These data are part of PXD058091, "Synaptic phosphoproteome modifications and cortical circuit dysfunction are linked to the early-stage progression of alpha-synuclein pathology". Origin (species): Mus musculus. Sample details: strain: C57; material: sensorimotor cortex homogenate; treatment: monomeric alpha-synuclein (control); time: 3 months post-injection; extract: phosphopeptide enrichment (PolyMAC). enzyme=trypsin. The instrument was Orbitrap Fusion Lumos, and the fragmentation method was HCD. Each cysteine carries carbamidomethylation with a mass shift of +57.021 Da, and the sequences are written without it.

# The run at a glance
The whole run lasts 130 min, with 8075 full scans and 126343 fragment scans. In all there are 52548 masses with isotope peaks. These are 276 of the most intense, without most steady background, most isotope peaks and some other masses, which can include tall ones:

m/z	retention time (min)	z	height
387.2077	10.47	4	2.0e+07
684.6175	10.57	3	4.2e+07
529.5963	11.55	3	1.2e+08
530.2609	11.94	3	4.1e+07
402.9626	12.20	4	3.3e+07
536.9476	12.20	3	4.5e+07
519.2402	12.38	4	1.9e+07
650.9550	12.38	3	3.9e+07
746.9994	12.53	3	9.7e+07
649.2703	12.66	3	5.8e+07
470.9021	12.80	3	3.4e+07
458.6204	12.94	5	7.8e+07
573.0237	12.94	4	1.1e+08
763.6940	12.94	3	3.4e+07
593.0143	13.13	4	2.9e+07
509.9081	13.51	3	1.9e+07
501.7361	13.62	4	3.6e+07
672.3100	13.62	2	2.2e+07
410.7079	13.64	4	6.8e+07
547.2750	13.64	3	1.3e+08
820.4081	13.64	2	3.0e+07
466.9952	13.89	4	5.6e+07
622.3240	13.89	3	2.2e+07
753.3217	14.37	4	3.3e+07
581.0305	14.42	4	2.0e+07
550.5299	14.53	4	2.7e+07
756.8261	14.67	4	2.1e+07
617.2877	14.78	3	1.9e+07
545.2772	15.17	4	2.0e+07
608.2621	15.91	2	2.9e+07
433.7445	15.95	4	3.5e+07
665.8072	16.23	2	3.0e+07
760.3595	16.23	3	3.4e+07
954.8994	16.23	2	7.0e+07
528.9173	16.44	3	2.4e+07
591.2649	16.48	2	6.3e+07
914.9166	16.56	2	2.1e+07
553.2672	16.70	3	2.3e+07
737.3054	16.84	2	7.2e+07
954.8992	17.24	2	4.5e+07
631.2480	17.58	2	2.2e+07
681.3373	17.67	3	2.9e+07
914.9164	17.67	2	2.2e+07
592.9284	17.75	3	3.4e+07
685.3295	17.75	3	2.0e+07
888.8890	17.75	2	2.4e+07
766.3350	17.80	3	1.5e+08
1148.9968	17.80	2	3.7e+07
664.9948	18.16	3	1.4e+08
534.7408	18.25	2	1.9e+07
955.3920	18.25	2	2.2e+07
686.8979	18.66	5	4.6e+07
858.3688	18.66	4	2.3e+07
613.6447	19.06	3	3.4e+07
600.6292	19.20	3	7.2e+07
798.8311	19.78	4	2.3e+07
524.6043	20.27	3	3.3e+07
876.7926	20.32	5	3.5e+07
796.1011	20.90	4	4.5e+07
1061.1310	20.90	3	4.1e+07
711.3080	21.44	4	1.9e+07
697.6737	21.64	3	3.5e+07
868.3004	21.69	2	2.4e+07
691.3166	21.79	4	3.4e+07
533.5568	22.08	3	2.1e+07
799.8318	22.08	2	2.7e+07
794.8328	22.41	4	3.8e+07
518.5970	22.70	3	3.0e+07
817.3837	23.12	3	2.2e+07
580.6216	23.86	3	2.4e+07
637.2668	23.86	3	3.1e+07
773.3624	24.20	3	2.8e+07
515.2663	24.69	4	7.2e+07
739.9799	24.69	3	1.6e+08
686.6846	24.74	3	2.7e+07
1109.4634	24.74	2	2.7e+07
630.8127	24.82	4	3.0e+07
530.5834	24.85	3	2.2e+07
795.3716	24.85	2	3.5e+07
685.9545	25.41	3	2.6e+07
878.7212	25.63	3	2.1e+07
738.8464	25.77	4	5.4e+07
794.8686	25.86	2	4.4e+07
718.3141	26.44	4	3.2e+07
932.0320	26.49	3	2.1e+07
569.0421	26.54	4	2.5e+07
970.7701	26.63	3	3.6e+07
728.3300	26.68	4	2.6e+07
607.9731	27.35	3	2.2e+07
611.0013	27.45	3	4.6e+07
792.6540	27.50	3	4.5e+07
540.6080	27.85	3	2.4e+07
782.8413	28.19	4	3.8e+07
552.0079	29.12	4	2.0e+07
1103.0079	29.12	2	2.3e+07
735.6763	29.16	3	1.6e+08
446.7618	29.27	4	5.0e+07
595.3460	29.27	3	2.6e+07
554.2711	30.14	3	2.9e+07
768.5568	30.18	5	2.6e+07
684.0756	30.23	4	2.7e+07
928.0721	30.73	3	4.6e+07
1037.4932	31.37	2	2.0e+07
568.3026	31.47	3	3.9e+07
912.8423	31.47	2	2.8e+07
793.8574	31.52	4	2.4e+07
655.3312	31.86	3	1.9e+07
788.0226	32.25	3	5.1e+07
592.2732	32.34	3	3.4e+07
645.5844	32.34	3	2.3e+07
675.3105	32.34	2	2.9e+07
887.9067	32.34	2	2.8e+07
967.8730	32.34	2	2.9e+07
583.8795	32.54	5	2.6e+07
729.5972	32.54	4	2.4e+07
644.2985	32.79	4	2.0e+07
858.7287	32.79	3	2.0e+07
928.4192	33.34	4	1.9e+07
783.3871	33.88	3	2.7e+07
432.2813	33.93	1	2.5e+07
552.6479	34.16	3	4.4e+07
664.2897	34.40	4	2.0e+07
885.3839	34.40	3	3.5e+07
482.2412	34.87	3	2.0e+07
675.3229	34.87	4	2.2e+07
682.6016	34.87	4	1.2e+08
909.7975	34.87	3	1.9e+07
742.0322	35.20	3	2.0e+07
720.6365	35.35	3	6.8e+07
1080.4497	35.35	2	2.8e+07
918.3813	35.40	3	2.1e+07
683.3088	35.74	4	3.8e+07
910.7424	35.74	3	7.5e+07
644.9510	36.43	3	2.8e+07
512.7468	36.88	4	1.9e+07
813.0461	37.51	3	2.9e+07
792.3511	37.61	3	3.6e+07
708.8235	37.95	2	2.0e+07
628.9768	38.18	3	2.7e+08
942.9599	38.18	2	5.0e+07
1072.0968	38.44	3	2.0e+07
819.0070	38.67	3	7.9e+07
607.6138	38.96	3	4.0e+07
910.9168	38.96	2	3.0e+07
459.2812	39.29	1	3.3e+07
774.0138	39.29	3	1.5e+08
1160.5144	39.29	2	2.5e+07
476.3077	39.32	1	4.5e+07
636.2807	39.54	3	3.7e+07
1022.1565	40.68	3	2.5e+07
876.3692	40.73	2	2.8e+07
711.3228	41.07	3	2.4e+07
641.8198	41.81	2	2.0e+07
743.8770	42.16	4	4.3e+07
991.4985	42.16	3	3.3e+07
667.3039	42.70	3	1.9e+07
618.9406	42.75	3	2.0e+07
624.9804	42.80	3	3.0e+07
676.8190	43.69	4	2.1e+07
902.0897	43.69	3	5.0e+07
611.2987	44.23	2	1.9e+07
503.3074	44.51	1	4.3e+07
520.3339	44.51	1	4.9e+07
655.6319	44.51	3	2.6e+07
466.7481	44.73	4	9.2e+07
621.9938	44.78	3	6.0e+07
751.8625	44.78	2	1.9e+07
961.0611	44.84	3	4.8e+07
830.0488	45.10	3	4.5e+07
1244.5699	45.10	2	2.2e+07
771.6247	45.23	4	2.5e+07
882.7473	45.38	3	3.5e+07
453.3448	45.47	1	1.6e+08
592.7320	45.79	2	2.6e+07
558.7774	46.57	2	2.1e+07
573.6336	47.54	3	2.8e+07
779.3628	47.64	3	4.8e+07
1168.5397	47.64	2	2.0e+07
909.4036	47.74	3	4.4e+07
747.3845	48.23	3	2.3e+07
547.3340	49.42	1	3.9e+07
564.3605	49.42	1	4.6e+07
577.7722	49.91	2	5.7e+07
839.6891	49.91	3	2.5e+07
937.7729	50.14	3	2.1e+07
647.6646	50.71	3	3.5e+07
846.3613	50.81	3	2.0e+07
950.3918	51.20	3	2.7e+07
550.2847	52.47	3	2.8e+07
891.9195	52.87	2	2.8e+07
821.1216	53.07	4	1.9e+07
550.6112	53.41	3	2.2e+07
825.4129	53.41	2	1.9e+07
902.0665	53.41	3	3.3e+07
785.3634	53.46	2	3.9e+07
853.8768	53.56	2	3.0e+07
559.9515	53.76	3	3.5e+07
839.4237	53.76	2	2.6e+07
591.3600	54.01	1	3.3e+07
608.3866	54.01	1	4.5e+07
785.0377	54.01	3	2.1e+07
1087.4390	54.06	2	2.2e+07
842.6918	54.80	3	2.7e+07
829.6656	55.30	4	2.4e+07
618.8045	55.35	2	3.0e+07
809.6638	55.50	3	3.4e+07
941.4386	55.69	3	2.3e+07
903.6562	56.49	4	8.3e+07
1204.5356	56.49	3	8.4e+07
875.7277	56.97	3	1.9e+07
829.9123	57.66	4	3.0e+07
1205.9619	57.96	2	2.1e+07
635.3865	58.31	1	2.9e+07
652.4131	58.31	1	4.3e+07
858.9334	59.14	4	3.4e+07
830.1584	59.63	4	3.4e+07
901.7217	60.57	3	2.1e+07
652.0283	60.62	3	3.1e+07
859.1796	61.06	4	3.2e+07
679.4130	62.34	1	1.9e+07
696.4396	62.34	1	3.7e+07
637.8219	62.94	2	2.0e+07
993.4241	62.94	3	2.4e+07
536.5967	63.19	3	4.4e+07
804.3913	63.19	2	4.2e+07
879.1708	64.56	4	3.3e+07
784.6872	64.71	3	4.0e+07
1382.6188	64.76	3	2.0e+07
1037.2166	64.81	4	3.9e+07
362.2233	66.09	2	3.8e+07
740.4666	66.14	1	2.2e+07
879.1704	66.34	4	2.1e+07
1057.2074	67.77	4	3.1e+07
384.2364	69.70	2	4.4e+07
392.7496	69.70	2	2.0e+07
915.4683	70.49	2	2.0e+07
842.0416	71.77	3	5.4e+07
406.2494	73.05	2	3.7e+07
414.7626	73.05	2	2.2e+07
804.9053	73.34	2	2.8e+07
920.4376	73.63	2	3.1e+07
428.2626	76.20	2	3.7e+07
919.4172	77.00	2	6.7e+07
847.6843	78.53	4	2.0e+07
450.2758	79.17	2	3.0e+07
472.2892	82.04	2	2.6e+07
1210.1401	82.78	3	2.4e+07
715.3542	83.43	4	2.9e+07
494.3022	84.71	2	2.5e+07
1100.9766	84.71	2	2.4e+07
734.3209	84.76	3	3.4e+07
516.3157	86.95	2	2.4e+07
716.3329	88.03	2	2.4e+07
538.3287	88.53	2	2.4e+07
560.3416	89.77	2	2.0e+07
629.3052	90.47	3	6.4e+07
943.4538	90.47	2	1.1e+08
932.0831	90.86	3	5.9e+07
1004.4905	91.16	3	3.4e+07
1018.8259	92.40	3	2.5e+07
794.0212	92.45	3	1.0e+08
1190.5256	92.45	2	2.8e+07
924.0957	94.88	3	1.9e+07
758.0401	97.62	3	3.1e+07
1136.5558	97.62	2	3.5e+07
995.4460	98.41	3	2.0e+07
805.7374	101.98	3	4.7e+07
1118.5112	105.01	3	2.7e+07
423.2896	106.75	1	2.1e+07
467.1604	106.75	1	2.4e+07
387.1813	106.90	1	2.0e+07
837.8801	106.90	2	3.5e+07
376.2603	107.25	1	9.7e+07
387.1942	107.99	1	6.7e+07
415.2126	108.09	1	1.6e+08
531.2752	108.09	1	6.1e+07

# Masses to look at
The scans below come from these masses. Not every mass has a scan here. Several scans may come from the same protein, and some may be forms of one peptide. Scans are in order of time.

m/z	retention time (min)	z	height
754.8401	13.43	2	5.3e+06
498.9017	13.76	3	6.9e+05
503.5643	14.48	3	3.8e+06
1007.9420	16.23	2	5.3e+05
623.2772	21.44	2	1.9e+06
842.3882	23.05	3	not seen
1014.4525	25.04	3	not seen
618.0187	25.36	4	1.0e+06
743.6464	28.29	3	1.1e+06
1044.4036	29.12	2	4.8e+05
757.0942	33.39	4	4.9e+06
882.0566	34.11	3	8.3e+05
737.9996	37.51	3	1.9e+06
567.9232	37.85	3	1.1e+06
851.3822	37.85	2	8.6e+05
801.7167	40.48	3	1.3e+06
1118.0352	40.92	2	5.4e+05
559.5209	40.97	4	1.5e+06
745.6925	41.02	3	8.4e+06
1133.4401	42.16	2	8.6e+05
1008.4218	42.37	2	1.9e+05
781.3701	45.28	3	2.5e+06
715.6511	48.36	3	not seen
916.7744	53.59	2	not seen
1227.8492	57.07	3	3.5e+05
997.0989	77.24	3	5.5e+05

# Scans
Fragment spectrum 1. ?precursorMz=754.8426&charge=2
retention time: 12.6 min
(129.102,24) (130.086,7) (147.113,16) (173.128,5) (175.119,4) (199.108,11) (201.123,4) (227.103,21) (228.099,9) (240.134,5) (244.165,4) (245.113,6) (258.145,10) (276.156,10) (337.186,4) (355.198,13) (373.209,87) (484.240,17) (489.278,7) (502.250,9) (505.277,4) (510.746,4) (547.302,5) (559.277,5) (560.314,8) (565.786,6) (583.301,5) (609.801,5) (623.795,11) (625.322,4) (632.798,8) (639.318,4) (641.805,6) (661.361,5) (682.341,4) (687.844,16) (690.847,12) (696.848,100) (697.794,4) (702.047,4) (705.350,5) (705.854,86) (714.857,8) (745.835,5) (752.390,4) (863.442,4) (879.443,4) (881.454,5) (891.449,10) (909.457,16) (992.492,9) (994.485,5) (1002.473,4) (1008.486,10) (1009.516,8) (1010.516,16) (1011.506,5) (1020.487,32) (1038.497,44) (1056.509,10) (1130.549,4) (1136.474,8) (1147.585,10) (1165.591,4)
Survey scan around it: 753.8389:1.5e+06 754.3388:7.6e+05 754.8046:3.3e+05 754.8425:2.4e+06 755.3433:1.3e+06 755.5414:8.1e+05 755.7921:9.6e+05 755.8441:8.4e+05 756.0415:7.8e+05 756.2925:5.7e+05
Fragment ions: y1-H2O = 129.102 | y1-NH3 = 130.086 | y1 = 147.113 | internal-EP-CO = 199.108 | internal-EP = 227.103 | b3-H2O = 228.099 | y2-H2O = 258.145 | y2 = 276.156 | y3-H2O = 355.198 | y3 = 373.209 | y4-H2O = 484.240 | y4 = 502.250 | y8++ = 505.277 | y10-H3PO4++ = 583.301 | b12-H3PO4++ = 632.798 | y5 = 639.318 | precursor-H3PO4++ = 705.854 | precursor-H2O++ = 745.835 | y6 = 752.390 | b9-H3PO4 = 909.457 | b10-H3PO4 = 1038.497 | b10 = 1136.474 | y10-H3PO4 = 1165.591
Candidate: GSTSS(ph)TRLHEPEK
Confidence: tentative, 60%
Lower-ranked matches: GSTS(ph)STRLHEPEK (speculative, 30%)

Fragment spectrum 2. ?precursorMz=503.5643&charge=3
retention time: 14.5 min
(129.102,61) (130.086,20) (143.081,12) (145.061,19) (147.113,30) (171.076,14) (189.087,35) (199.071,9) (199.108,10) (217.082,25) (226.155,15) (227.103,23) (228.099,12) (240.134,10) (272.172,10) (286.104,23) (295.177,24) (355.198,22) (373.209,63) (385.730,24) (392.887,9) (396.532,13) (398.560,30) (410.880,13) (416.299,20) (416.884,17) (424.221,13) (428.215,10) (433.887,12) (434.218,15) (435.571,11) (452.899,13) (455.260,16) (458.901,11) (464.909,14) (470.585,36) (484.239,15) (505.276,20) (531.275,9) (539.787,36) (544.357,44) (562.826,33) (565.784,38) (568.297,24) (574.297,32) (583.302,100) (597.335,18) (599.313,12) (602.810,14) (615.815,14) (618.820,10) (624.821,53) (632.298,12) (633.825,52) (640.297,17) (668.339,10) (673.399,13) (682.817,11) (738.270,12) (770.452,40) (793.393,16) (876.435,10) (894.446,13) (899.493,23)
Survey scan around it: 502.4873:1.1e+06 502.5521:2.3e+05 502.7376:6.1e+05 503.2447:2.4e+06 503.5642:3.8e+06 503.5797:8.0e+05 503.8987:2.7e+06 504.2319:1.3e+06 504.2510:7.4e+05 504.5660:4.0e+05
Fragment ions: y1-H2O = 129.102 | y1-NH3 = 130.086 | b2 = 145.061 | y1 = 147.113 | b3-H2O = 228.099 | y3-H2O = 355.198 | y3 = 373.209 | y4-H2O = 484.239 | y8++ = 505.276 | y9-H3PO4++ = 539.787 | y10-H3PO4++ = 583.302 | y10++ = 632.298 | y11-H3PO4++ = 633.825 | y11++ = 682.817
Candidate: GSTSS(ph)TRLHEPEK
Confidence: good, 90%

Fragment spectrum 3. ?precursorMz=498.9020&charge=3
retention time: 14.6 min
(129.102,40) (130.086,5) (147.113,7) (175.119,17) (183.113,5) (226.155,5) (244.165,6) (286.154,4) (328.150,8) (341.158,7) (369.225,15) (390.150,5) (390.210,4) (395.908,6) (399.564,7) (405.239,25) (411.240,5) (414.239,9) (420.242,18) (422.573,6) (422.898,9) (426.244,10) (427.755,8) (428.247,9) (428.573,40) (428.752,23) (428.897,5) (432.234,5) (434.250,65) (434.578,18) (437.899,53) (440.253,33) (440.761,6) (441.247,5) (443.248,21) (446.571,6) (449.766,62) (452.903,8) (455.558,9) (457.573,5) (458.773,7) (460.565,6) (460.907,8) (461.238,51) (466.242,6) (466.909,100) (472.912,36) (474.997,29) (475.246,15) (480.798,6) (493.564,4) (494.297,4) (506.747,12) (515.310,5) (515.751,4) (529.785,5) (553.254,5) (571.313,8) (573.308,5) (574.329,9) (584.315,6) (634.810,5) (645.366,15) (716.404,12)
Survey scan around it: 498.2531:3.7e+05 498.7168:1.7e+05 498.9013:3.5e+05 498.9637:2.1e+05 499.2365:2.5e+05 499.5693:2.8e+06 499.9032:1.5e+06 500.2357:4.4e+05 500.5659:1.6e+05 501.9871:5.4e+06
Fragment ions: y1 = 175.119 | y2-NH3 = 286.154 | b6-H3PO4++ = 341.158 | b6++ = 390.150 | y3 = 390.210 | precursor-H3PO4+++ = 466.242 | y5 = 574.329 | y12-H3PO4++ = 634.810 | y6 = 645.366 | y7 = 716.404
Candidate: KS(ph)MSHQAAIASQR
Confidence: tentative, 50%
Lower-ranked matches: KSMS(ph)HQAAIASQR (tentative, 40%)

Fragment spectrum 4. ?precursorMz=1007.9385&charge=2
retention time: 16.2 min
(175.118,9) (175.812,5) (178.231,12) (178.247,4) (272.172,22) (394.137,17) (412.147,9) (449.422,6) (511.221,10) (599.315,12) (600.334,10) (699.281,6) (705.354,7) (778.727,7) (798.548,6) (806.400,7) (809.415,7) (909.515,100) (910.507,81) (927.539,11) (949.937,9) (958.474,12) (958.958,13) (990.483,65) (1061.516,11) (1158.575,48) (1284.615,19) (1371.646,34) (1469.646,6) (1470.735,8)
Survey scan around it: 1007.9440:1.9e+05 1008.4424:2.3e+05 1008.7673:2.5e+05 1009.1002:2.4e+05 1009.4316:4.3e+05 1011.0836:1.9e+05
Fragment ions: y1 = 175.118 | y2 = 272.172 | y7 = 705.354 | y8 = 806.400 | precursor-H3PO4++ = 958.958 | y10 = 990.483 | y11 = 1061.516 | y12 = 1158.575 | y14-H3PO4 = 1284.615 | y15-H3PO4 = 1371.646 | y16-H3PO4 = 1470.735
Candidate: QGSSSVSGS(ph)PAPSTSGTSTPR
Confidence: good, 95%

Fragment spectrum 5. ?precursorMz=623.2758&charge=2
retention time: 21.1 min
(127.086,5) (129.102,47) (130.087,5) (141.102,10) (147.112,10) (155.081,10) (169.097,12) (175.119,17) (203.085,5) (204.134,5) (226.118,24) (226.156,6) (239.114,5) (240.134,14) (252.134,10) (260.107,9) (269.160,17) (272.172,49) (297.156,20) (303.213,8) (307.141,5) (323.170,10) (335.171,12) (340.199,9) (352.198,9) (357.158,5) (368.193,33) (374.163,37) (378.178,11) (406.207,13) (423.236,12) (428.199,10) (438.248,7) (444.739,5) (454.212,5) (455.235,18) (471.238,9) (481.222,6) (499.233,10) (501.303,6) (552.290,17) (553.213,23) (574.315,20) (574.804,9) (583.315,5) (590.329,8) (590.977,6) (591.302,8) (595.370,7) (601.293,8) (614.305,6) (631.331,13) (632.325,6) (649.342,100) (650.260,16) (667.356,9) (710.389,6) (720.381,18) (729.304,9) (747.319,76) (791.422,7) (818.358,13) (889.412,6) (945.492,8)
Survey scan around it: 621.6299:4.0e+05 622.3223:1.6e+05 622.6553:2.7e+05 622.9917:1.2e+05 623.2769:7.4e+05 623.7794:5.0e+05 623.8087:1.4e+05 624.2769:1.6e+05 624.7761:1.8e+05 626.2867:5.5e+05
Fragment ions: internal-GP-CO = 127.086 | internal-PA-CO = 141.102 | internal-GP = 155.081 | internal-PA = 169.097 | y1 = 175.119 | b2 = 203.085 | internal-AGP = 226.118 | internal-PAA = 240.134 | internal-PPG = 252.134 | b3 = 260.107 | y2 = 272.172 | internal-AGPA = 297.156 | internal-APPG = 323.170 | b4 = 357.158 | y7++ = 374.163 | b5 = 428.199 | y10-H3PO4++ = 444.739 | y5-H3PO4 = 455.235 | a6 = 471.238 | b6-H2O = 481.222 | b6 = 499.233 | y6-H3PO4 = 552.290 | y5 = 553.213 | y7-H3PO4 = 649.342 | y6 = 650.260 | y8-H3PO4 = 720.381 | y7-H2O = 729.304 | y7 = 747.319 | y9-H3PO4 = 791.422 | y8 = 818.358 | y11-H3PO4 = 945.492
Candidate: MAGPAAPPGGS(ph)PR
Confidence: firm, 99%

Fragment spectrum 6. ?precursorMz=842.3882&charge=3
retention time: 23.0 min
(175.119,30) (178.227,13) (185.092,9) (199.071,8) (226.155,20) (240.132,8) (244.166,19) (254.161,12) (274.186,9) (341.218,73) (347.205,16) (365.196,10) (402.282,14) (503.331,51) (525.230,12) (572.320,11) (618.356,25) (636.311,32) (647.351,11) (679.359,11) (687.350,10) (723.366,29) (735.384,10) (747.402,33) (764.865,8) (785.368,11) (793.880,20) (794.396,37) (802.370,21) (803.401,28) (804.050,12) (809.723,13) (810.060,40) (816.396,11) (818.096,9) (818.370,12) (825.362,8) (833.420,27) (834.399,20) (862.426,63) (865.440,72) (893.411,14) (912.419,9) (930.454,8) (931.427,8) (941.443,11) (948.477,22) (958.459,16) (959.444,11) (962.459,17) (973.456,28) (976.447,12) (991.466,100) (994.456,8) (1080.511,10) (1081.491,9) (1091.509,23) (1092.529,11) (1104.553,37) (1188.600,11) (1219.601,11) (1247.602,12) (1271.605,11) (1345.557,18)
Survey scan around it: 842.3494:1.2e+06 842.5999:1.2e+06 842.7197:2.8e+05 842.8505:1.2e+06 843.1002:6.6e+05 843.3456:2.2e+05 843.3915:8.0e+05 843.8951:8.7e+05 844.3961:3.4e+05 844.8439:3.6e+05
Fragment ions: y1 = 175.119 | b2 = 254.161 | y3 = 347.205 | b3-NH3 = 365.196 | b9++ = 525.230 | y5-H2O = 572.320 | b6-H3PO4 = 636.311 | y6 = 647.351 | b7-H3PO4 = 735.384 | precursor-H3PO4+++ = 809.723 | y7-NH3 = 816.396 | y7 = 833.420 | y8 = 962.459 | b10-H3PO4 = 1080.511 | y9 = 1091.509 | y10 = 1219.601
Candidate: RPQANS(ph)VESEQKEEWGKDTAR
Confidence: good, 90%
Lower-ranked matches: RPQANSVES(ph)EQKEEWGKDTAR (speculative, 5%)

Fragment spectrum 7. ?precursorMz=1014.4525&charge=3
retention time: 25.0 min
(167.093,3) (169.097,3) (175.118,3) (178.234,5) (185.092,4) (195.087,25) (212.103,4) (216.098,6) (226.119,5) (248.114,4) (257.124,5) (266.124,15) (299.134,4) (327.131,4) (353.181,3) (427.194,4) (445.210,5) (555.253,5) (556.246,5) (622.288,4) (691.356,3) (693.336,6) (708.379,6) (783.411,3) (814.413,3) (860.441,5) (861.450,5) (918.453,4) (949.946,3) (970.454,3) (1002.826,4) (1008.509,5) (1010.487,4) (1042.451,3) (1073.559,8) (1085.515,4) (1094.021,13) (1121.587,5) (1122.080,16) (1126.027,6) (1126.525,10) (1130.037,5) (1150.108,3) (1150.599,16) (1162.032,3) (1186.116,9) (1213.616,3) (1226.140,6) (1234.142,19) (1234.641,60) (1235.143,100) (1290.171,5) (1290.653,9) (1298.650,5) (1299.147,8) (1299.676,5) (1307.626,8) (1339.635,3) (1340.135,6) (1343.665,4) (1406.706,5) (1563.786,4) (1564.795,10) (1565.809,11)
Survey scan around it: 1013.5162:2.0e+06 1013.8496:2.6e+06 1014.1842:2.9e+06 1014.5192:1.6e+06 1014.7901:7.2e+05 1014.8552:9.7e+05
Fragment ions: a2 = 167.093 | y1 = 175.118 | b2 = 195.087 | b3-H2O = 248.114 | b3 = 266.124 | b7 = 622.288 | b8 = 693.336 | y6 = 814.413 | y17-H3PO4++ = 949.946 | y18++ = 1042.451 | y21-H3PO4++ = 1126.027 | y9-H3PO4 = 1126.525 | b14 = 1213.616 | y26-H3PO4++ = 1339.635 | y26-H3PO4++ iso1 = 1340.135
Candidate: GHAPSTAAPAPSPAPM(ox)SSSVQS(ph)DEERQPR
Confidence: tentative, 40%
Lower-ranked matches: GHAPSTAAPAPSPAPM(ox)S(ph)SSVQSDEERQPR (speculative, 15%); GHAPSTAAPAPSPAPM(ox)SS(ph)SVQSDEERQPR (speculative, 15%); GHAPSTAAPAPSPAPM(ox)SSS(ph)VQSDEERQPR (speculative, 10%)

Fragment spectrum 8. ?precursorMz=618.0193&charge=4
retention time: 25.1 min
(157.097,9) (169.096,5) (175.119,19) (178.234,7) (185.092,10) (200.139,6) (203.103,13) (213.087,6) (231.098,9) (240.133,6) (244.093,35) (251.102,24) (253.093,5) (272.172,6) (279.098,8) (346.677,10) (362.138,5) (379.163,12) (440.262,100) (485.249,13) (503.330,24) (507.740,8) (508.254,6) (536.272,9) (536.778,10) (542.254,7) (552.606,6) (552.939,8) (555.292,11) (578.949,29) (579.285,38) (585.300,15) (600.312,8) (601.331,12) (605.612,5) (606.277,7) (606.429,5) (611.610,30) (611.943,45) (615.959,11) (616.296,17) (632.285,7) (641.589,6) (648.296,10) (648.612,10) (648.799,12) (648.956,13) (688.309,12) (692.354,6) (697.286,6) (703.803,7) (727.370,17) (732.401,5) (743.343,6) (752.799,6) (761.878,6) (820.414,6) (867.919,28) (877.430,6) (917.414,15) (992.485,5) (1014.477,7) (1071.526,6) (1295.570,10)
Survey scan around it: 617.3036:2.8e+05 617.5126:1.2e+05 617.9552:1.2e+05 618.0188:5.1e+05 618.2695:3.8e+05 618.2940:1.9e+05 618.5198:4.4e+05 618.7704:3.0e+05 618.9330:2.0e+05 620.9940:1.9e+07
Fragment ions: y1 = 175.119 | b3 = 244.093 | y2 = 272.172 | y6++ = 346.677 | y4 = 440.262 | y14+++ = 485.249 | y11++ = 536.272 | y11++ iso1 = 536.778 | y5 = 555.292 | y17+++ = 611.610 | y17+++ iso1 = 611.943 | y19+++ = 688.309 | y6 = 692.354 | y14++ = 727.370 | y15-H3PO4++ = 761.878 | y8 = 820.414 | y17-H3PO4++ = 867.919 | y9 = 877.430 | y11 = 1071.526
Candidate: GADYTEPDS(ph)PREPPGGAHDPAPR
Confidence: firm, 99%

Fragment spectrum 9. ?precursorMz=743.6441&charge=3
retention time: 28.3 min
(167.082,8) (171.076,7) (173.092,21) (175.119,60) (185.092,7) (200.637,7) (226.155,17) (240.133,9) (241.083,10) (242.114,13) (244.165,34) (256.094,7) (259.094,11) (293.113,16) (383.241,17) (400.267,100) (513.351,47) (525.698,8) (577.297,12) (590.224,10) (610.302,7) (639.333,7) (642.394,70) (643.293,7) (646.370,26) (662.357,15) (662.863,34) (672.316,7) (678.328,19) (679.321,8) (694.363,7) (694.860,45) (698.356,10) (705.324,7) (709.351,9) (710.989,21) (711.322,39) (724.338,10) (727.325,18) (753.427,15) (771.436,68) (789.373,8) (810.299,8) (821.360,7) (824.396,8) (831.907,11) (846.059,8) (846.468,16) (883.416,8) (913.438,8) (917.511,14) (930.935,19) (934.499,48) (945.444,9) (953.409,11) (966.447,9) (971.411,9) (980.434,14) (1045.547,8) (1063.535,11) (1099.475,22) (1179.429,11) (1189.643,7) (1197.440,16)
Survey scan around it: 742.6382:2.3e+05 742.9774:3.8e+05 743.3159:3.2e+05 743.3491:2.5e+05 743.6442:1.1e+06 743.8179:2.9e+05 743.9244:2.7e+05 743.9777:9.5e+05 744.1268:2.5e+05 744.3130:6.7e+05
Fragment ions: b2 = 173.092 | y1 = 175.119 | y3++ = 200.637 | internal-PK = 226.155 | internal-EE-H2O = 241.083 | b3-H3PO4 = 242.114 | internal-EE = 259.094 | internal-EY = 293.113 | y3-NH3 = 383.241 | y3 = 400.267 | y4 = 513.351 | y5 = 642.394 | precursor-H3PO4+++ = 710.989 | precursor-H3PO4+++ iso1 = 711.322 | y6-H2O = 753.427 | y6 = 771.436 | y13-H2O++ = 821.360 | y14-H3PO4++ = 831.907 | y7 = 934.499 | y8 = 1063.535 | b11-H3PO4 = 1197.440
Candidate: TAS(ph)ETRS(ph)EGSEYEEIPKR
Confidence: tentative, 40%
Lower-ranked matches: TAS(ph)ETRSEGS(ph)EYEEIPKR (speculative, 30%); TAS(ph)ET(ph)RSEGSEYEEIPKR (speculative, 15%); TASETRS(ph)EGS(ph)EYEEIPKR (speculative, 5%)

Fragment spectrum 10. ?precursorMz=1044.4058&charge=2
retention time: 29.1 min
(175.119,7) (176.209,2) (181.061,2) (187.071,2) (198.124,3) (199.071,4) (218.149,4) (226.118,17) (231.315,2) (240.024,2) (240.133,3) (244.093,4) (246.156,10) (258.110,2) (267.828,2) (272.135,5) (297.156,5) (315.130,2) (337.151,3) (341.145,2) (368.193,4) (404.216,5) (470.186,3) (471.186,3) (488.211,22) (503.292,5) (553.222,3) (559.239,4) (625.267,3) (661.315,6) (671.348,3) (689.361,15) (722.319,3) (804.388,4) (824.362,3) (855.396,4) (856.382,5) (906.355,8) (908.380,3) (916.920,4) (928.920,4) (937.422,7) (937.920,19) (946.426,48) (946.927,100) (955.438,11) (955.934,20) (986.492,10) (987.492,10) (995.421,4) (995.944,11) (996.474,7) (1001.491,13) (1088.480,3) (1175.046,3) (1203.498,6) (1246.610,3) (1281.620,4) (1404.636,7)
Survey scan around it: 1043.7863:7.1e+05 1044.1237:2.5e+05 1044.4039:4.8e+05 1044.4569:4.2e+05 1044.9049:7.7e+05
Fragment ions: y1 = 175.119 | y2 = 246.156 | b2 = 272.135 | b4-NH3 = 471.186 | b4 = 488.211 | y4 = 503.292 | b5 = 559.239 | y6-H2O = 671.348 | y6 = 689.361 | b6 = 722.319 | y7 = 804.388 | b8-H3PO4 = 906.355 | y9-H3PO4 = 986.492 | y9-H3PO4 iso1 = 987.492 | precursor-H3PO4++ = 995.421
Candidate: RDTDAYS(ph)DLS(ph)DGEKEAR
Confidence: firm, 99%

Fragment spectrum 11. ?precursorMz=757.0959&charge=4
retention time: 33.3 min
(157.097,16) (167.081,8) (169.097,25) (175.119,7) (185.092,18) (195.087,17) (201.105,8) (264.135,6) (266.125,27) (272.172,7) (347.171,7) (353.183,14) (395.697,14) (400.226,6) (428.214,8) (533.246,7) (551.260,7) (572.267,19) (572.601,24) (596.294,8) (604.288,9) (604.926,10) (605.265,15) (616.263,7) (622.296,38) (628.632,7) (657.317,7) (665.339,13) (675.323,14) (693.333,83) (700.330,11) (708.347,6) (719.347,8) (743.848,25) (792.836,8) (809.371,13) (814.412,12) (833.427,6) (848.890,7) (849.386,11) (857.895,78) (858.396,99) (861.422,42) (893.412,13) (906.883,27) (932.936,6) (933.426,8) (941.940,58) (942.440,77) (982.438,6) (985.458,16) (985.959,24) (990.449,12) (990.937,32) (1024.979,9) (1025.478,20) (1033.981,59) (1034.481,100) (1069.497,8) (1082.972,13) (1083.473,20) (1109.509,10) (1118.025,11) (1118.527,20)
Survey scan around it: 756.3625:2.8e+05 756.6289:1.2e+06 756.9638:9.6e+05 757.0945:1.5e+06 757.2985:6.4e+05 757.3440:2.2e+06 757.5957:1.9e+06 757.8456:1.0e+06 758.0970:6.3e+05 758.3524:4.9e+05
Fragment ions: internal-PS-CO = 157.097 | internal-PS-H2O = 167.081 | internal-AP = 169.097 | y1 = 175.119 | internal-PS = 185.092 | b2 = 195.087 | b3 = 266.125 | y2 = 272.172 | b8++ = 347.171 | internal-PAPS = 353.183 | b9++ = 395.697 | y3 = 400.226 | internal-PSTAA = 428.214 | b6-H2O = 533.246 | b6 = 551.260 | b7-H2O = 604.288 | y15+++ = 604.926 | y15+++ iso1 = 605.265 | b7 = 622.296 | a8 = 665.339 | b8-H2O = 675.323 | b8 = 693.333 | y12-H3PO4++ = 700.330 | y13-H3PO4++ = 743.848 | y13++ = 792.836 | y14-H3PO4++ = 809.371 | y6 = 814.412 | a10 = 833.427 | y15-H3PO4++ = 857.895 | y15-H3PO4++ iso1 = 858.396 | b10 = 861.422 | y16-H3PO4++ = 893.412 | y15++ = 906.883 | y17-H3PO4++ = 941.940 | y17-H3PO4++ iso1 = 942.440 | y18-H3PO4++ = 985.458 | y18-H3PO4++ iso1 = 985.959 | y17++ = 990.937 | y19-H3PO4++ = 1033.981 | y19-H3PO4++ iso1 = 1034.481 | y20-H3PO4++ = 1069.497 | y19++ = 1082.972 | y19++ iso1 = 1083.473 | y21-H3PO4++ = 1118.025 | y21-H3PO4++ iso1 = 1118.527
Candidate: GHAPSTAAPAPSPAPMSSS(ph)VQSDEERQPR
Confidence: speculative, 35%
Lower-ranked matches: GHAPSTAAPAPSPAPMSS(ph)SVQSDEERQPR (speculative, 35%); GHAPSTAAPAPSPAPMSSSVQS(ph)DEERQPR (speculative, 20%)

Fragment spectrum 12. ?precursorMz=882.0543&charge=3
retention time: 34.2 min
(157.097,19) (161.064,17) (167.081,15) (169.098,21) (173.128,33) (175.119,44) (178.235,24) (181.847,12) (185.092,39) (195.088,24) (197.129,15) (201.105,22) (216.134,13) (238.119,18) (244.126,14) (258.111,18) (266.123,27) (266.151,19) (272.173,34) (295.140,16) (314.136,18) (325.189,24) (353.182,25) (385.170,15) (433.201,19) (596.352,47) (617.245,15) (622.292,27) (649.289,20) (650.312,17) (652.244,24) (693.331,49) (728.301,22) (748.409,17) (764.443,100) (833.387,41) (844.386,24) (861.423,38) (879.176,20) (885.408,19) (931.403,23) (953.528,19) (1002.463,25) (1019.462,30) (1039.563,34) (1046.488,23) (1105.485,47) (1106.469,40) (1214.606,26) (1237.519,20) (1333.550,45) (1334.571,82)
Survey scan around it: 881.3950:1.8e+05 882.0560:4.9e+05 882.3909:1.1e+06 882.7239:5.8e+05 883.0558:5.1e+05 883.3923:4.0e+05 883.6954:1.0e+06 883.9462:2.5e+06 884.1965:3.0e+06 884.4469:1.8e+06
Fragment ions: y1 = 175.119 | b2 = 195.088 | internal-TAA = 244.126 | b3 = 266.123 | internal-PAP = 266.151 | internal-PAPS = 353.182 | y3 = 433.201 | y5-H3PO4 = 617.245 | b7 = 622.292 | b8 = 693.331 | y7-H3PO4 = 844.386 | b10 = 861.423 | y8-H3PO4 = 931.403 | y10-H3PO4 = 1105.485 | b23++ = 1106.469 | y12-H3PO4 = 1333.550
Candidate: GHAPSTAAPAPSPAPMSSSVQS(ph)DEER
Confidence: good, 90%

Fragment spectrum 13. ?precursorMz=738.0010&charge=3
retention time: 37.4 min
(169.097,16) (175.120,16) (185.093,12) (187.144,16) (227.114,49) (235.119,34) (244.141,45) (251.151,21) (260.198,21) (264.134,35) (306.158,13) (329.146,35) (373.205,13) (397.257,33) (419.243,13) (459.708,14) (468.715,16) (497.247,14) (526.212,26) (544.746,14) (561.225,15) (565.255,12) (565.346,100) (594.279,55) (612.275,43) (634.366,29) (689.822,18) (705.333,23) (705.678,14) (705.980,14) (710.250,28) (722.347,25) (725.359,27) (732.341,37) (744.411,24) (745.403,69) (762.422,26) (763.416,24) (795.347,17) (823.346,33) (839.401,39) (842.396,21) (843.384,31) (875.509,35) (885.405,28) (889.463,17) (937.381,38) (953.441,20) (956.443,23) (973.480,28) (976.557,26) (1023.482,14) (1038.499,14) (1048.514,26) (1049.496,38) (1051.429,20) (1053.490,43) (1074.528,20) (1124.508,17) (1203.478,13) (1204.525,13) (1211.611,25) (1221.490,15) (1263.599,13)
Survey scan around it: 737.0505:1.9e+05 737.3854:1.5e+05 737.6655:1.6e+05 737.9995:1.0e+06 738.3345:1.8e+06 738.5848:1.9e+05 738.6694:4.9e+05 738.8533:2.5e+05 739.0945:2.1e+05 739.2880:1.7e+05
Fragment ions: internal-PA = 169.097 | internal-PS = 185.093 | b2-NH3 = 227.114 | b2 = 244.141 | internal-HL = 251.151 | y2 = 260.198 | internal-PAH = 306.158 | y3 = 397.257 | internal-PAHL = 419.243 | b5-H3PO4 = 497.247 | b9++ = 526.212 | b10-NH3++ = 561.225 | y5 = 565.346 | b6-H3PO4 = 612.275 | y6-H3PO4 = 634.366 | precursor-H3PO4+++ = 705.333 | b6 = 710.250 | b7-H3PO4 = 725.359 | y6 = 732.341 | y7-H3PO4 = 762.422 | b7 = 823.346 | b8-H3PO4 = 839.401 | y7-H2O = 842.396 | y7-NH3 = 843.384 | y8-H3PO4 = 875.509 | b8 = 937.381 | b9-H3PO4 = 953.441 | y8-NH3 = 956.443 | y8 = 973.480 | y9-H3PO4 = 976.557 | b9 = 1051.429 | y9 = 1074.528 | b11-H2O = 1221.490
Candidate: SRPSS(ph)DLNNSTLQS(ph)PAHLK
Confidence: tentative, 60%
Lower-ranked matches: SRPS(ph)SDLNNSTLQS(ph)PAHLK (tentative, 40%)

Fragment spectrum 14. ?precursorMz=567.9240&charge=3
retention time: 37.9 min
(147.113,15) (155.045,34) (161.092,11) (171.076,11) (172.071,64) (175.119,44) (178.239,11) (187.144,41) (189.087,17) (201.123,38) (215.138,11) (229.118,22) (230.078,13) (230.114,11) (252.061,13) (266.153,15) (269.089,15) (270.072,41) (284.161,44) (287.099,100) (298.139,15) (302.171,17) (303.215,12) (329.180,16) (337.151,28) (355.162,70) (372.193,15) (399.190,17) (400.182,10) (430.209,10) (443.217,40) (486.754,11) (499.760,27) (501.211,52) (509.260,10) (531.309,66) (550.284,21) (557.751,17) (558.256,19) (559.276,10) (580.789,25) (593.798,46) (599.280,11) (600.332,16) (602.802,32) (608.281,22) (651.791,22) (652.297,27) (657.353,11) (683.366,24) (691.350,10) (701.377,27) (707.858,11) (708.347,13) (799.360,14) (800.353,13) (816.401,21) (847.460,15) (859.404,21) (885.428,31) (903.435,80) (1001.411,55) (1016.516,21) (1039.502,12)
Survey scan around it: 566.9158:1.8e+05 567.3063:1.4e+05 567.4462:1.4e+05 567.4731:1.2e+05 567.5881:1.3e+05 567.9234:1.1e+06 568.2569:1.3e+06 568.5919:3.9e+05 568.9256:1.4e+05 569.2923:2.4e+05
Fragment ions: b2-NH3 = 155.045 | internal-ST-CO = 161.092 | internal-ST-H2O = 171.076 | b2 = 172.071 | y1 = 175.119 | internal-TI-CO = 187.144 | internal-ST = 189.087 | internal-LS = 201.123 | internal-TI = 215.138 | internal-DL = 229.118 | internal-ND = 230.078 | y4++ = 266.153 | b3-H2O = 269.089 | b3-NH3 = 270.072 | internal-LST-H2O = 284.161 | b3 = 287.099 | internal-LST = 302.171 | y2 = 303.215 | b4 = 400.182 | y8++ = 501.211 | y4 = 531.309 | y9++ = 557.751 | y9++ iso1 = 558.256 | y10-H2O++ = 599.280 | y5-H3PO4 = 600.332 | y11-H3PO4++ = 602.802 | y10++ = 608.281 | y11++ = 651.791 | y11++ iso1 = 652.297 | y6-H3PO4 = 701.377 | y6 = 799.360 | y7-H3PO4 = 816.401 | y8-H3PO4 = 903.435 | y8 = 1001.411 | y9-H3PO4 = 1016.516
Candidate: GNDLSTISDTS(ph)PMKR
Confidence: good, 95%

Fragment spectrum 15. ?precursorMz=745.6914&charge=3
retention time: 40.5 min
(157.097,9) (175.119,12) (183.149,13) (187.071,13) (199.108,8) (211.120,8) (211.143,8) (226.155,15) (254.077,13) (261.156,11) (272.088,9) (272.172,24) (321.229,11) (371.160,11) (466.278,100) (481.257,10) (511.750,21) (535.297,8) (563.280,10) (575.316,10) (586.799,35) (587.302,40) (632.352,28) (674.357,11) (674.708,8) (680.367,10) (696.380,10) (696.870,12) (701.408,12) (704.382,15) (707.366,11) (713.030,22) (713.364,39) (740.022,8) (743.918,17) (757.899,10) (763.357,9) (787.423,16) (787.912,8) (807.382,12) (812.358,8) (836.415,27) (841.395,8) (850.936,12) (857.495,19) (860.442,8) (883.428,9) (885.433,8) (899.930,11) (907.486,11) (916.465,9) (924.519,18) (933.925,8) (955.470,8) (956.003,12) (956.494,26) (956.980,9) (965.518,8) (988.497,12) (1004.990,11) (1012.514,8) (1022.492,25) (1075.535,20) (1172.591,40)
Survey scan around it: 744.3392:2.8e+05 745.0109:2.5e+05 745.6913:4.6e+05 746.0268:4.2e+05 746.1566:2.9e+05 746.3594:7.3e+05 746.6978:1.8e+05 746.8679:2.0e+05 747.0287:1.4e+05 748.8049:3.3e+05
Fragment ions: y1 = 175.119 | b2 = 226.155 | y2 = 272.172 | b3-H2O = 321.229 | y4 = 466.278 | y5-H3PO4 = 535.297 | y10-H3PO4++ = 563.280 | y6-H3PO4 = 632.352 | b14-H3PO4++ = 704.382 | precursor-H3PO4+++ = 713.030 | precursor-H3PO4+++ iso1 = 713.364 | precursor-NH3+++ = 740.022 | y14-H3PO4++ = 763.357 | y14++ = 812.358 | b16-H3PO4++ = 836.415 | y17-H3PO4++ = 899.930 | b17++ = 933.925 | y19-H3PO4++ = 1004.990
Candidate: KPLSVSPSTDGLRS(ph)PS(ph)PPPR
Confidence: firm, 98%

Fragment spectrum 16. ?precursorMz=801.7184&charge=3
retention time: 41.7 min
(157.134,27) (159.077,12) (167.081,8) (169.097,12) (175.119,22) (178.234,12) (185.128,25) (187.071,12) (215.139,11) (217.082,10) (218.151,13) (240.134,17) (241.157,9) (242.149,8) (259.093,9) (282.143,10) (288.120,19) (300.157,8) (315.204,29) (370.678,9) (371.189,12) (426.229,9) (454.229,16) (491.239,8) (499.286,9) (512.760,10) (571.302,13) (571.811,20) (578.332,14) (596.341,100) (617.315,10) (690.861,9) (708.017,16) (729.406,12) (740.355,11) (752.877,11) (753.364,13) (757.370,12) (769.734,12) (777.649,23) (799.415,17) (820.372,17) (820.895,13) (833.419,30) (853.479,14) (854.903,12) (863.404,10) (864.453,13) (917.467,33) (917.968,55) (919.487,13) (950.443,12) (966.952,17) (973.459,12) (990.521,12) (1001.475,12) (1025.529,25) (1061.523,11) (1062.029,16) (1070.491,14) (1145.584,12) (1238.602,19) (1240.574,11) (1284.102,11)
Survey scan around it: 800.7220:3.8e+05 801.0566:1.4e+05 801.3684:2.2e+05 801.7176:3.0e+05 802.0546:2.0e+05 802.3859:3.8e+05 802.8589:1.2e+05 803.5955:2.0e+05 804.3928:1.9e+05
Fragment ions: a2 = 157.134 | b2 = 185.128 | y2 = 218.151 | internal-PPS = 282.143 | internal-TGE = 288.120 | y3 = 315.204 | b5-H2O = 454.229 | y5 = 499.286 | y12-H2O++ = 571.811 | y6-H2O = 578.332 | y6 = 596.341 | y17-H3PO4++ = 833.419 | y9 = 853.479 | y19-H3PO4++ = 917.467 | y19-H3PO4++ iso1 = 917.968 | y10 = 990.521 | b20++ = 1001.475
Candidate: LATGEPAS(ph)PHDSLGHSGLPPSPAK
Confidence: fair, 65%
Lower-ranked matches: LATGEPASPHDS(ph)LGHSGLPPSPAK (speculative, 20%)

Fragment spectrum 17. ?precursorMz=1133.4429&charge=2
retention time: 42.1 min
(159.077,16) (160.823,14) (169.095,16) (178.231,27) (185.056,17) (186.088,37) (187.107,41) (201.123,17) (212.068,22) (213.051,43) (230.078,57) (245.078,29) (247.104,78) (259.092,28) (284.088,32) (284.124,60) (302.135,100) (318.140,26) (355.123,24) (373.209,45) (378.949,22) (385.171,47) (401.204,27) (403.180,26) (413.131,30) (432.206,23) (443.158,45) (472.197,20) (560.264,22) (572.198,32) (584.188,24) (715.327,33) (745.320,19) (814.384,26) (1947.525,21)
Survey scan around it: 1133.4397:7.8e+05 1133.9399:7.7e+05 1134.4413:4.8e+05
Fragment ions: b2-H2O = 169.095 | internal-AN = 186.088 | b2 = 187.107 | internal-VT = 201.123 | y2-NH3 = 230.078 | internal-DE = 245.078 | y2 = 247.104 | internal-EE = 259.092 | b3-H2O = 284.124 | b3 = 302.135 | y3 = 318.140 | a4 = 373.209 | b4 = 401.204 | internal-SDVT = 403.180 | b8-H3PO4 = 715.327 | b9-H3PO4 = 814.384
Candidate: VSDVTSS(ph)GVQSFDEEEGDANN
Confidence: speculative, 30%
Lower-ranked matches: VSDVTS(ph)SGVQSFDEEEGDANN (speculative, 25%); VSDVTSSGVQS(ph)FDEEEGDANN (speculative, 20%); VSDVT(ph)SSGVQSFDEEEGDANN (speculative, 5%)

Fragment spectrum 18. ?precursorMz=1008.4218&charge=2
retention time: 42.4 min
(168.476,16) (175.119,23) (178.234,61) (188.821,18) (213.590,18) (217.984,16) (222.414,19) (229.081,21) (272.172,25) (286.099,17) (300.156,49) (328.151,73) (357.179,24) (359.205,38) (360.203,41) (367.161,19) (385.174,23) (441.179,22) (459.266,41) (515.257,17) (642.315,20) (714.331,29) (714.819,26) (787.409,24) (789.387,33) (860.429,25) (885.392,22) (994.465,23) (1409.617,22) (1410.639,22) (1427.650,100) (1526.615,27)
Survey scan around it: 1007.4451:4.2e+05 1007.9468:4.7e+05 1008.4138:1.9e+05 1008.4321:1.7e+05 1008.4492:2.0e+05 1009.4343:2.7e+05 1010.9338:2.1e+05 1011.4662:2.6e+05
Fragment ions: y1 = 175.119 | b2 = 229.081 | a3 = 300.156 | b3 = 328.151 | y3 = 360.203 | y4 = 459.266 | y14-H3PO4++ = 714.331 | y7 = 789.387 | y8 = 860.429 | y16-H2O++ = 885.392 | y14-H3PO4 = 1427.650
Candidate: (ac)-ADVYPANDS(ph)TASQDVANR
Confidence: tentative, 60%
Lower-ranked matches: (ac)-ADVYPANDST(ph)ASQDVANR (speculative, 30%)

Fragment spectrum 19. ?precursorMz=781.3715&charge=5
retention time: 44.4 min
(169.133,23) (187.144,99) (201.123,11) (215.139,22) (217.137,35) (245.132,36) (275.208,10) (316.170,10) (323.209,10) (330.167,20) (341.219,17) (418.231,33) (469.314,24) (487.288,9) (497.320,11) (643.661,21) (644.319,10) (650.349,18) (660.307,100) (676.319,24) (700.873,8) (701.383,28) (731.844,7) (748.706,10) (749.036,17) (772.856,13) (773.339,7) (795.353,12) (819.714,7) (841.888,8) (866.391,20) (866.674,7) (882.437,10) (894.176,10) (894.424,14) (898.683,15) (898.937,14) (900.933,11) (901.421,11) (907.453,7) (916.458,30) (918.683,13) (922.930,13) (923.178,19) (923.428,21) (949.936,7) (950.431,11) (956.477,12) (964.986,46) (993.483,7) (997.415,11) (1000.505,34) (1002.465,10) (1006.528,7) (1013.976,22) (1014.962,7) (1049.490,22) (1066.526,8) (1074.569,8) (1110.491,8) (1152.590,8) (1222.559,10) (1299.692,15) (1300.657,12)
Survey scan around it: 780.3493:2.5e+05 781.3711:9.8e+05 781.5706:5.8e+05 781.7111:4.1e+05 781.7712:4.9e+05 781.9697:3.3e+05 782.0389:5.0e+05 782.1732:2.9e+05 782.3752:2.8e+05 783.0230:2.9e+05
Fragment ions: a2 = 187.144 | b2 = 215.139 | b3 = 330.167 | y4 = 418.231 | y13++ = 650.349 | b20+++ = 676.319 | y14++ = 700.873 | y7 = 701.383 | y17-H2O++ = 894.424 | b20++ = 1013.976 | b21++ = 1049.490 | y13 = 1299.692
Candidate: TIDLGAAAHYTGDKASPDQNAS(ph)THTPQSSAKPSVPSSK
Confidence: speculative, 15%
Lower-ranked matches: TIDLGAAAHYTGDKASPDQNAST(ph)HTPQSSAKPSVPSSK (speculative, 15%); TIDLGAAAHY(ph)TGDKASPDQNASTHTPQSSAKPSVPSSK (speculative, 10%); TIDLGAAAHYTGDKAS(ph)PDQNASTHTPQSSAKPSVPSSK (speculative, 10%)

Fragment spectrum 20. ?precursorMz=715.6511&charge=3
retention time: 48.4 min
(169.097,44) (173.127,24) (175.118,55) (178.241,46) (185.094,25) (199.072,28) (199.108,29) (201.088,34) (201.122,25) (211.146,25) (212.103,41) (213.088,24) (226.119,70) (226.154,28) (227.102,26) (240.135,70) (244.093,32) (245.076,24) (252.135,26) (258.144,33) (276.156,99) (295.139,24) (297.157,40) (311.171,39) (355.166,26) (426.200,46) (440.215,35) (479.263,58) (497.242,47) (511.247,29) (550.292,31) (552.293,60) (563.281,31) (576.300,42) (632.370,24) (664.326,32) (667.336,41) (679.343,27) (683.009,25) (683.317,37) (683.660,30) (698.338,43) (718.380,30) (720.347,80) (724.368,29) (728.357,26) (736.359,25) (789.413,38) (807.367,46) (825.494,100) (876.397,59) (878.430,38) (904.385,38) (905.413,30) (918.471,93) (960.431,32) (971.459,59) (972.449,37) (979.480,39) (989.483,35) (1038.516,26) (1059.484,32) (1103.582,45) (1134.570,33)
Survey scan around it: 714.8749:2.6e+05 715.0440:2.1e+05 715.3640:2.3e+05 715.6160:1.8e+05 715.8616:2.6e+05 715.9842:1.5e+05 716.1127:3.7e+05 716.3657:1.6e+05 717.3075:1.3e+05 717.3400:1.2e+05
Fragment ions: y1 = 175.118 | b2 = 226.154 | y4 = 576.300 | y6 = 720.347 | b6 = 728.357 | y7 = 807.367 | y8-H3PO4 = 876.397 | b9 = 971.459 | y9-H3PO4 = 989.483
Candidate: KPPEFEGGESLS(ph)SGSLCQR
Confidence: good, 90%
Lower-ranked matches: KPPEFEGGESLSS(ph)GSLCQR (speculative, 5%)

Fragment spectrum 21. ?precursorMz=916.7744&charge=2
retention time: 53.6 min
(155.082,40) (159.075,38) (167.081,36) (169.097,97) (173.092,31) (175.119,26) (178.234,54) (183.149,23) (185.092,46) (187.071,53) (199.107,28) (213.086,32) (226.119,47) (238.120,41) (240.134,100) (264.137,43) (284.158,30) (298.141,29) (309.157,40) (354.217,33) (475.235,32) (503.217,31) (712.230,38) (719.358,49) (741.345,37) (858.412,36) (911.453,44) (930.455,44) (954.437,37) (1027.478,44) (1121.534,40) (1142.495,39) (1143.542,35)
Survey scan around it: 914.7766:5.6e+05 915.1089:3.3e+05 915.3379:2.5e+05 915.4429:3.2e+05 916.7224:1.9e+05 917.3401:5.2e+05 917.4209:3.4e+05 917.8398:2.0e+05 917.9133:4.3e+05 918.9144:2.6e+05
Fragment ions: no assignments
Candidate: unassigned

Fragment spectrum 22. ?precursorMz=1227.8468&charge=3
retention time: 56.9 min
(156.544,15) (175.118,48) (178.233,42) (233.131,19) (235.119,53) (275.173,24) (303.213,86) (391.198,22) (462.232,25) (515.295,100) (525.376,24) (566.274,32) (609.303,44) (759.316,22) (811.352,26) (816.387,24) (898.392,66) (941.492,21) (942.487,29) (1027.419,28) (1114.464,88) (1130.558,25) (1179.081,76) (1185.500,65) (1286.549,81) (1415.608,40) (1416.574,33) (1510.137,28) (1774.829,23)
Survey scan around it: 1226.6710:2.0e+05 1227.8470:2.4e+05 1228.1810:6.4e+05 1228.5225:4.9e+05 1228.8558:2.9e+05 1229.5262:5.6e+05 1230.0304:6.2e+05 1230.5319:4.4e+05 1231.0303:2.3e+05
Fragment ions: y1 = 175.118 | y3 = 391.198 | y4 = 462.232 | y5 = 609.303 | y7 = 811.352 | y8 = 898.392 | y9 = 1027.419 | y10 = 1114.464 | y11 = 1185.500 | y12 = 1286.549 | y13 = 1415.608
Candidate: TAAKS(ph)PDLSNQNSDQANEEWETASESSDFASER
Confidence: fair, 65%
Lower-ranked matches: TAAKSPDLS(ph)NQNSDQANEEWETASESSDFASER (speculative, 10%); T(ph)AAKSPDLSNQNSDQANEEWETASESSDFASER (speculative, 10%); TAAKSPDLSNQNS(ph)DQANEEWETASESSDFASER (speculative, 5%)

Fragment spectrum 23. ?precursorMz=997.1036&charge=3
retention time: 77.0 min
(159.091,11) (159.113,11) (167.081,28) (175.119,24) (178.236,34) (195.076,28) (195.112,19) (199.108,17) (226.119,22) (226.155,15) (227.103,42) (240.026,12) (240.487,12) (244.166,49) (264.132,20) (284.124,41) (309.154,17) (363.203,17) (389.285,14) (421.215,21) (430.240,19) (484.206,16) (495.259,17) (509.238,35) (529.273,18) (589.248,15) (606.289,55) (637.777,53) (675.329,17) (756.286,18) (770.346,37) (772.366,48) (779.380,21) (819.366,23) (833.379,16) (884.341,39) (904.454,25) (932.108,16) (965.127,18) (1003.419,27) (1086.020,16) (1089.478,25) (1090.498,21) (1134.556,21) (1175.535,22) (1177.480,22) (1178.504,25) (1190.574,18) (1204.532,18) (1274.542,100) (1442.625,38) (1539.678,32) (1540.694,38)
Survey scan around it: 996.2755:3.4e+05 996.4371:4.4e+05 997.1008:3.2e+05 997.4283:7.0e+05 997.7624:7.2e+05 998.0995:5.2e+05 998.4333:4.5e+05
Fragment ions: Imm-W = 159.091 | internal-AGP = 226.119 | y2-H2O = 226.155 | y2 = 244.166 | internal-GPE = 284.124 | internal-PPPA = 363.203 | y3 = 430.240 | b5 = 484.206 | internal-PPDAQ = 509.238 | y9++ = 589.248 | internal-PPPDAQ = 606.289 | y10++ = 637.777 | y13++ = 770.346 | y6 = 833.379 | b11 = 1089.478 | y9 = 1177.480 | y22-H3PO4++ = 1204.532 | y10 = 1274.542 | y12 = 1442.625 | y13 = 1539.678
Candidate: EAGPEPPPDAQPS(ph)PPPAPPSCWGCWPK
Confidence: good, 90%

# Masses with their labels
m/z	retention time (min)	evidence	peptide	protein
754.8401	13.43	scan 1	GSTSS(ph)TRLHEPEK (site uncertain)	Sirpa
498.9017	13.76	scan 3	KS(ph)MSHQAAIASQR (site uncertain)	Vps26b
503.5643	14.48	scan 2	GSTSS(ph)TRLHEPEK	Sirpa
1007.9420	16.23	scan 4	QGSSSVSGS(ph)PAPSTSGTSTPR	Cacna1a
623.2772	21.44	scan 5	MAGPAAPPGGS(ph)PR	Cacna1a
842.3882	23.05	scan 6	RPQANS(ph)VESEQKEEWGKDTAR (site uncertain)	Mark1
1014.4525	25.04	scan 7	GHAPSTAAPAPSPAPM(ox)SSSVQS(ph)DEERQPR (only a guess)	Tmem163, if the peptide is right
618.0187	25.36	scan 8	GADYTEPDS(ph)PREPPGGAHDPAPR	Cacna1a
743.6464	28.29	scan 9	TAS(ph)ETRS(ph)EGSEYEEIPKR (site uncertain)	Prrc2a
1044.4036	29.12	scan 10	RDTDAYS(ph)DLS(ph)DGEKEAR	Fam131b
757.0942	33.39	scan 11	GHAPSTAAPAPSPAPMSSS(ph)VQSDEERQPR (site uncertain)	Tmem163
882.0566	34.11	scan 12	GHAPSTAAPAPSPAPMSSSVQS(ph)DEER	Tmem163
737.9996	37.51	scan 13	SRPSS(ph)DLNNSTLQS(ph)PAHLK (site uncertain)	Mark1
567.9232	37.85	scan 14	GNDLSTISDTS(ph)PMKR	Cacna1a
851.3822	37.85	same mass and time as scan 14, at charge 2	GNDLSTISDTS(ph)PMKR	Cacna1a
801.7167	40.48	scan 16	LATGEPAS(ph)PHDSLGHSGLPPSPAK (site uncertain)	Cacna1a
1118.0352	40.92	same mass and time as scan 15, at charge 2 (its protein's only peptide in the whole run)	KPLSVSPSTDGLRS(ph)PS(ph)PPPR	Sorbs2 (or a close relative) (rests on one peptide)
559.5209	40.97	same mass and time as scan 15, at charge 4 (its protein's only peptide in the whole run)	KPLSVSPSTDGLRS(ph)PS(ph)PPPR	Sorbs2 (or a close relative) (rests on one peptide)
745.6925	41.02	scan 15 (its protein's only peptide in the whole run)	KPLSVSPSTDGLRS(ph)PS(ph)PPPR	Sorbs2 (or a close relative) (rests on one peptide)
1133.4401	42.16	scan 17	VSDVTSS(ph)GVQSFDEEEGDANN (site uncertain)	Fam131b
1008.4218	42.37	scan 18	(ac)-ADVYPANDS(ph)TASQDVANR (site uncertain)	Prkca
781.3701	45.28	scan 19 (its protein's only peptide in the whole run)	TIDLGAAAHYTGDKASPDQNAS(ph)THTPQSSAKPSVPSSK (only a guess)	Clint1, if the peptide is right (rests on one peptide)
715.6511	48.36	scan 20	KPPEFEGGESLS(ph)SGSLCQR (site uncertain)	Mark1
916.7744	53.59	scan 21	unknown	-
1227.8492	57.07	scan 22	TAAKS(ph)PDLSNQNSDQANEEWETASESSDFASER (site uncertain)	Prrc2a
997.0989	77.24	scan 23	EAGPEPPPDAQPS(ph)PPPAPPSCWGCWPK	Hrh3

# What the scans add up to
- Scans 4, 5, 8, 14 and 16: 5 peptides of Voltage-dependent P/Q-type calcium channel subunit alpha-1A (Cacna1a, P97445). These scans cover residues 1031-1054, 2061-2075, 2212-2232, 2263-2275 and 2295-2317 of its 2368 residues.
- Scans 6, 13 and 20: 3 peptides of Serine/threonine-protein kinase MARK1 (Mark1, Q8VHJ5). These scans cover residues 371-408 and 439-459 of its 795 residues.
- Scans 9 and 22: 2 peptides of Protein PRRC2A (Prrc2a, Q7TSC1). These scans cover residues 1081-1098 and 1298-1330 of its 2158 residues.
- Scans 10 and 17: 2 peptides of Protein FAM131B (Fam131b, Q3TY60). These scans cover residues 108-124 and 312-332 of its 332 residues.
- Scans 11 and 12: 2 peptides of Transmembrane protein 163 (Tmem163, Q8C996). These scans cover residues 24-52 of its 288 residues. Scan 7 may belong here too.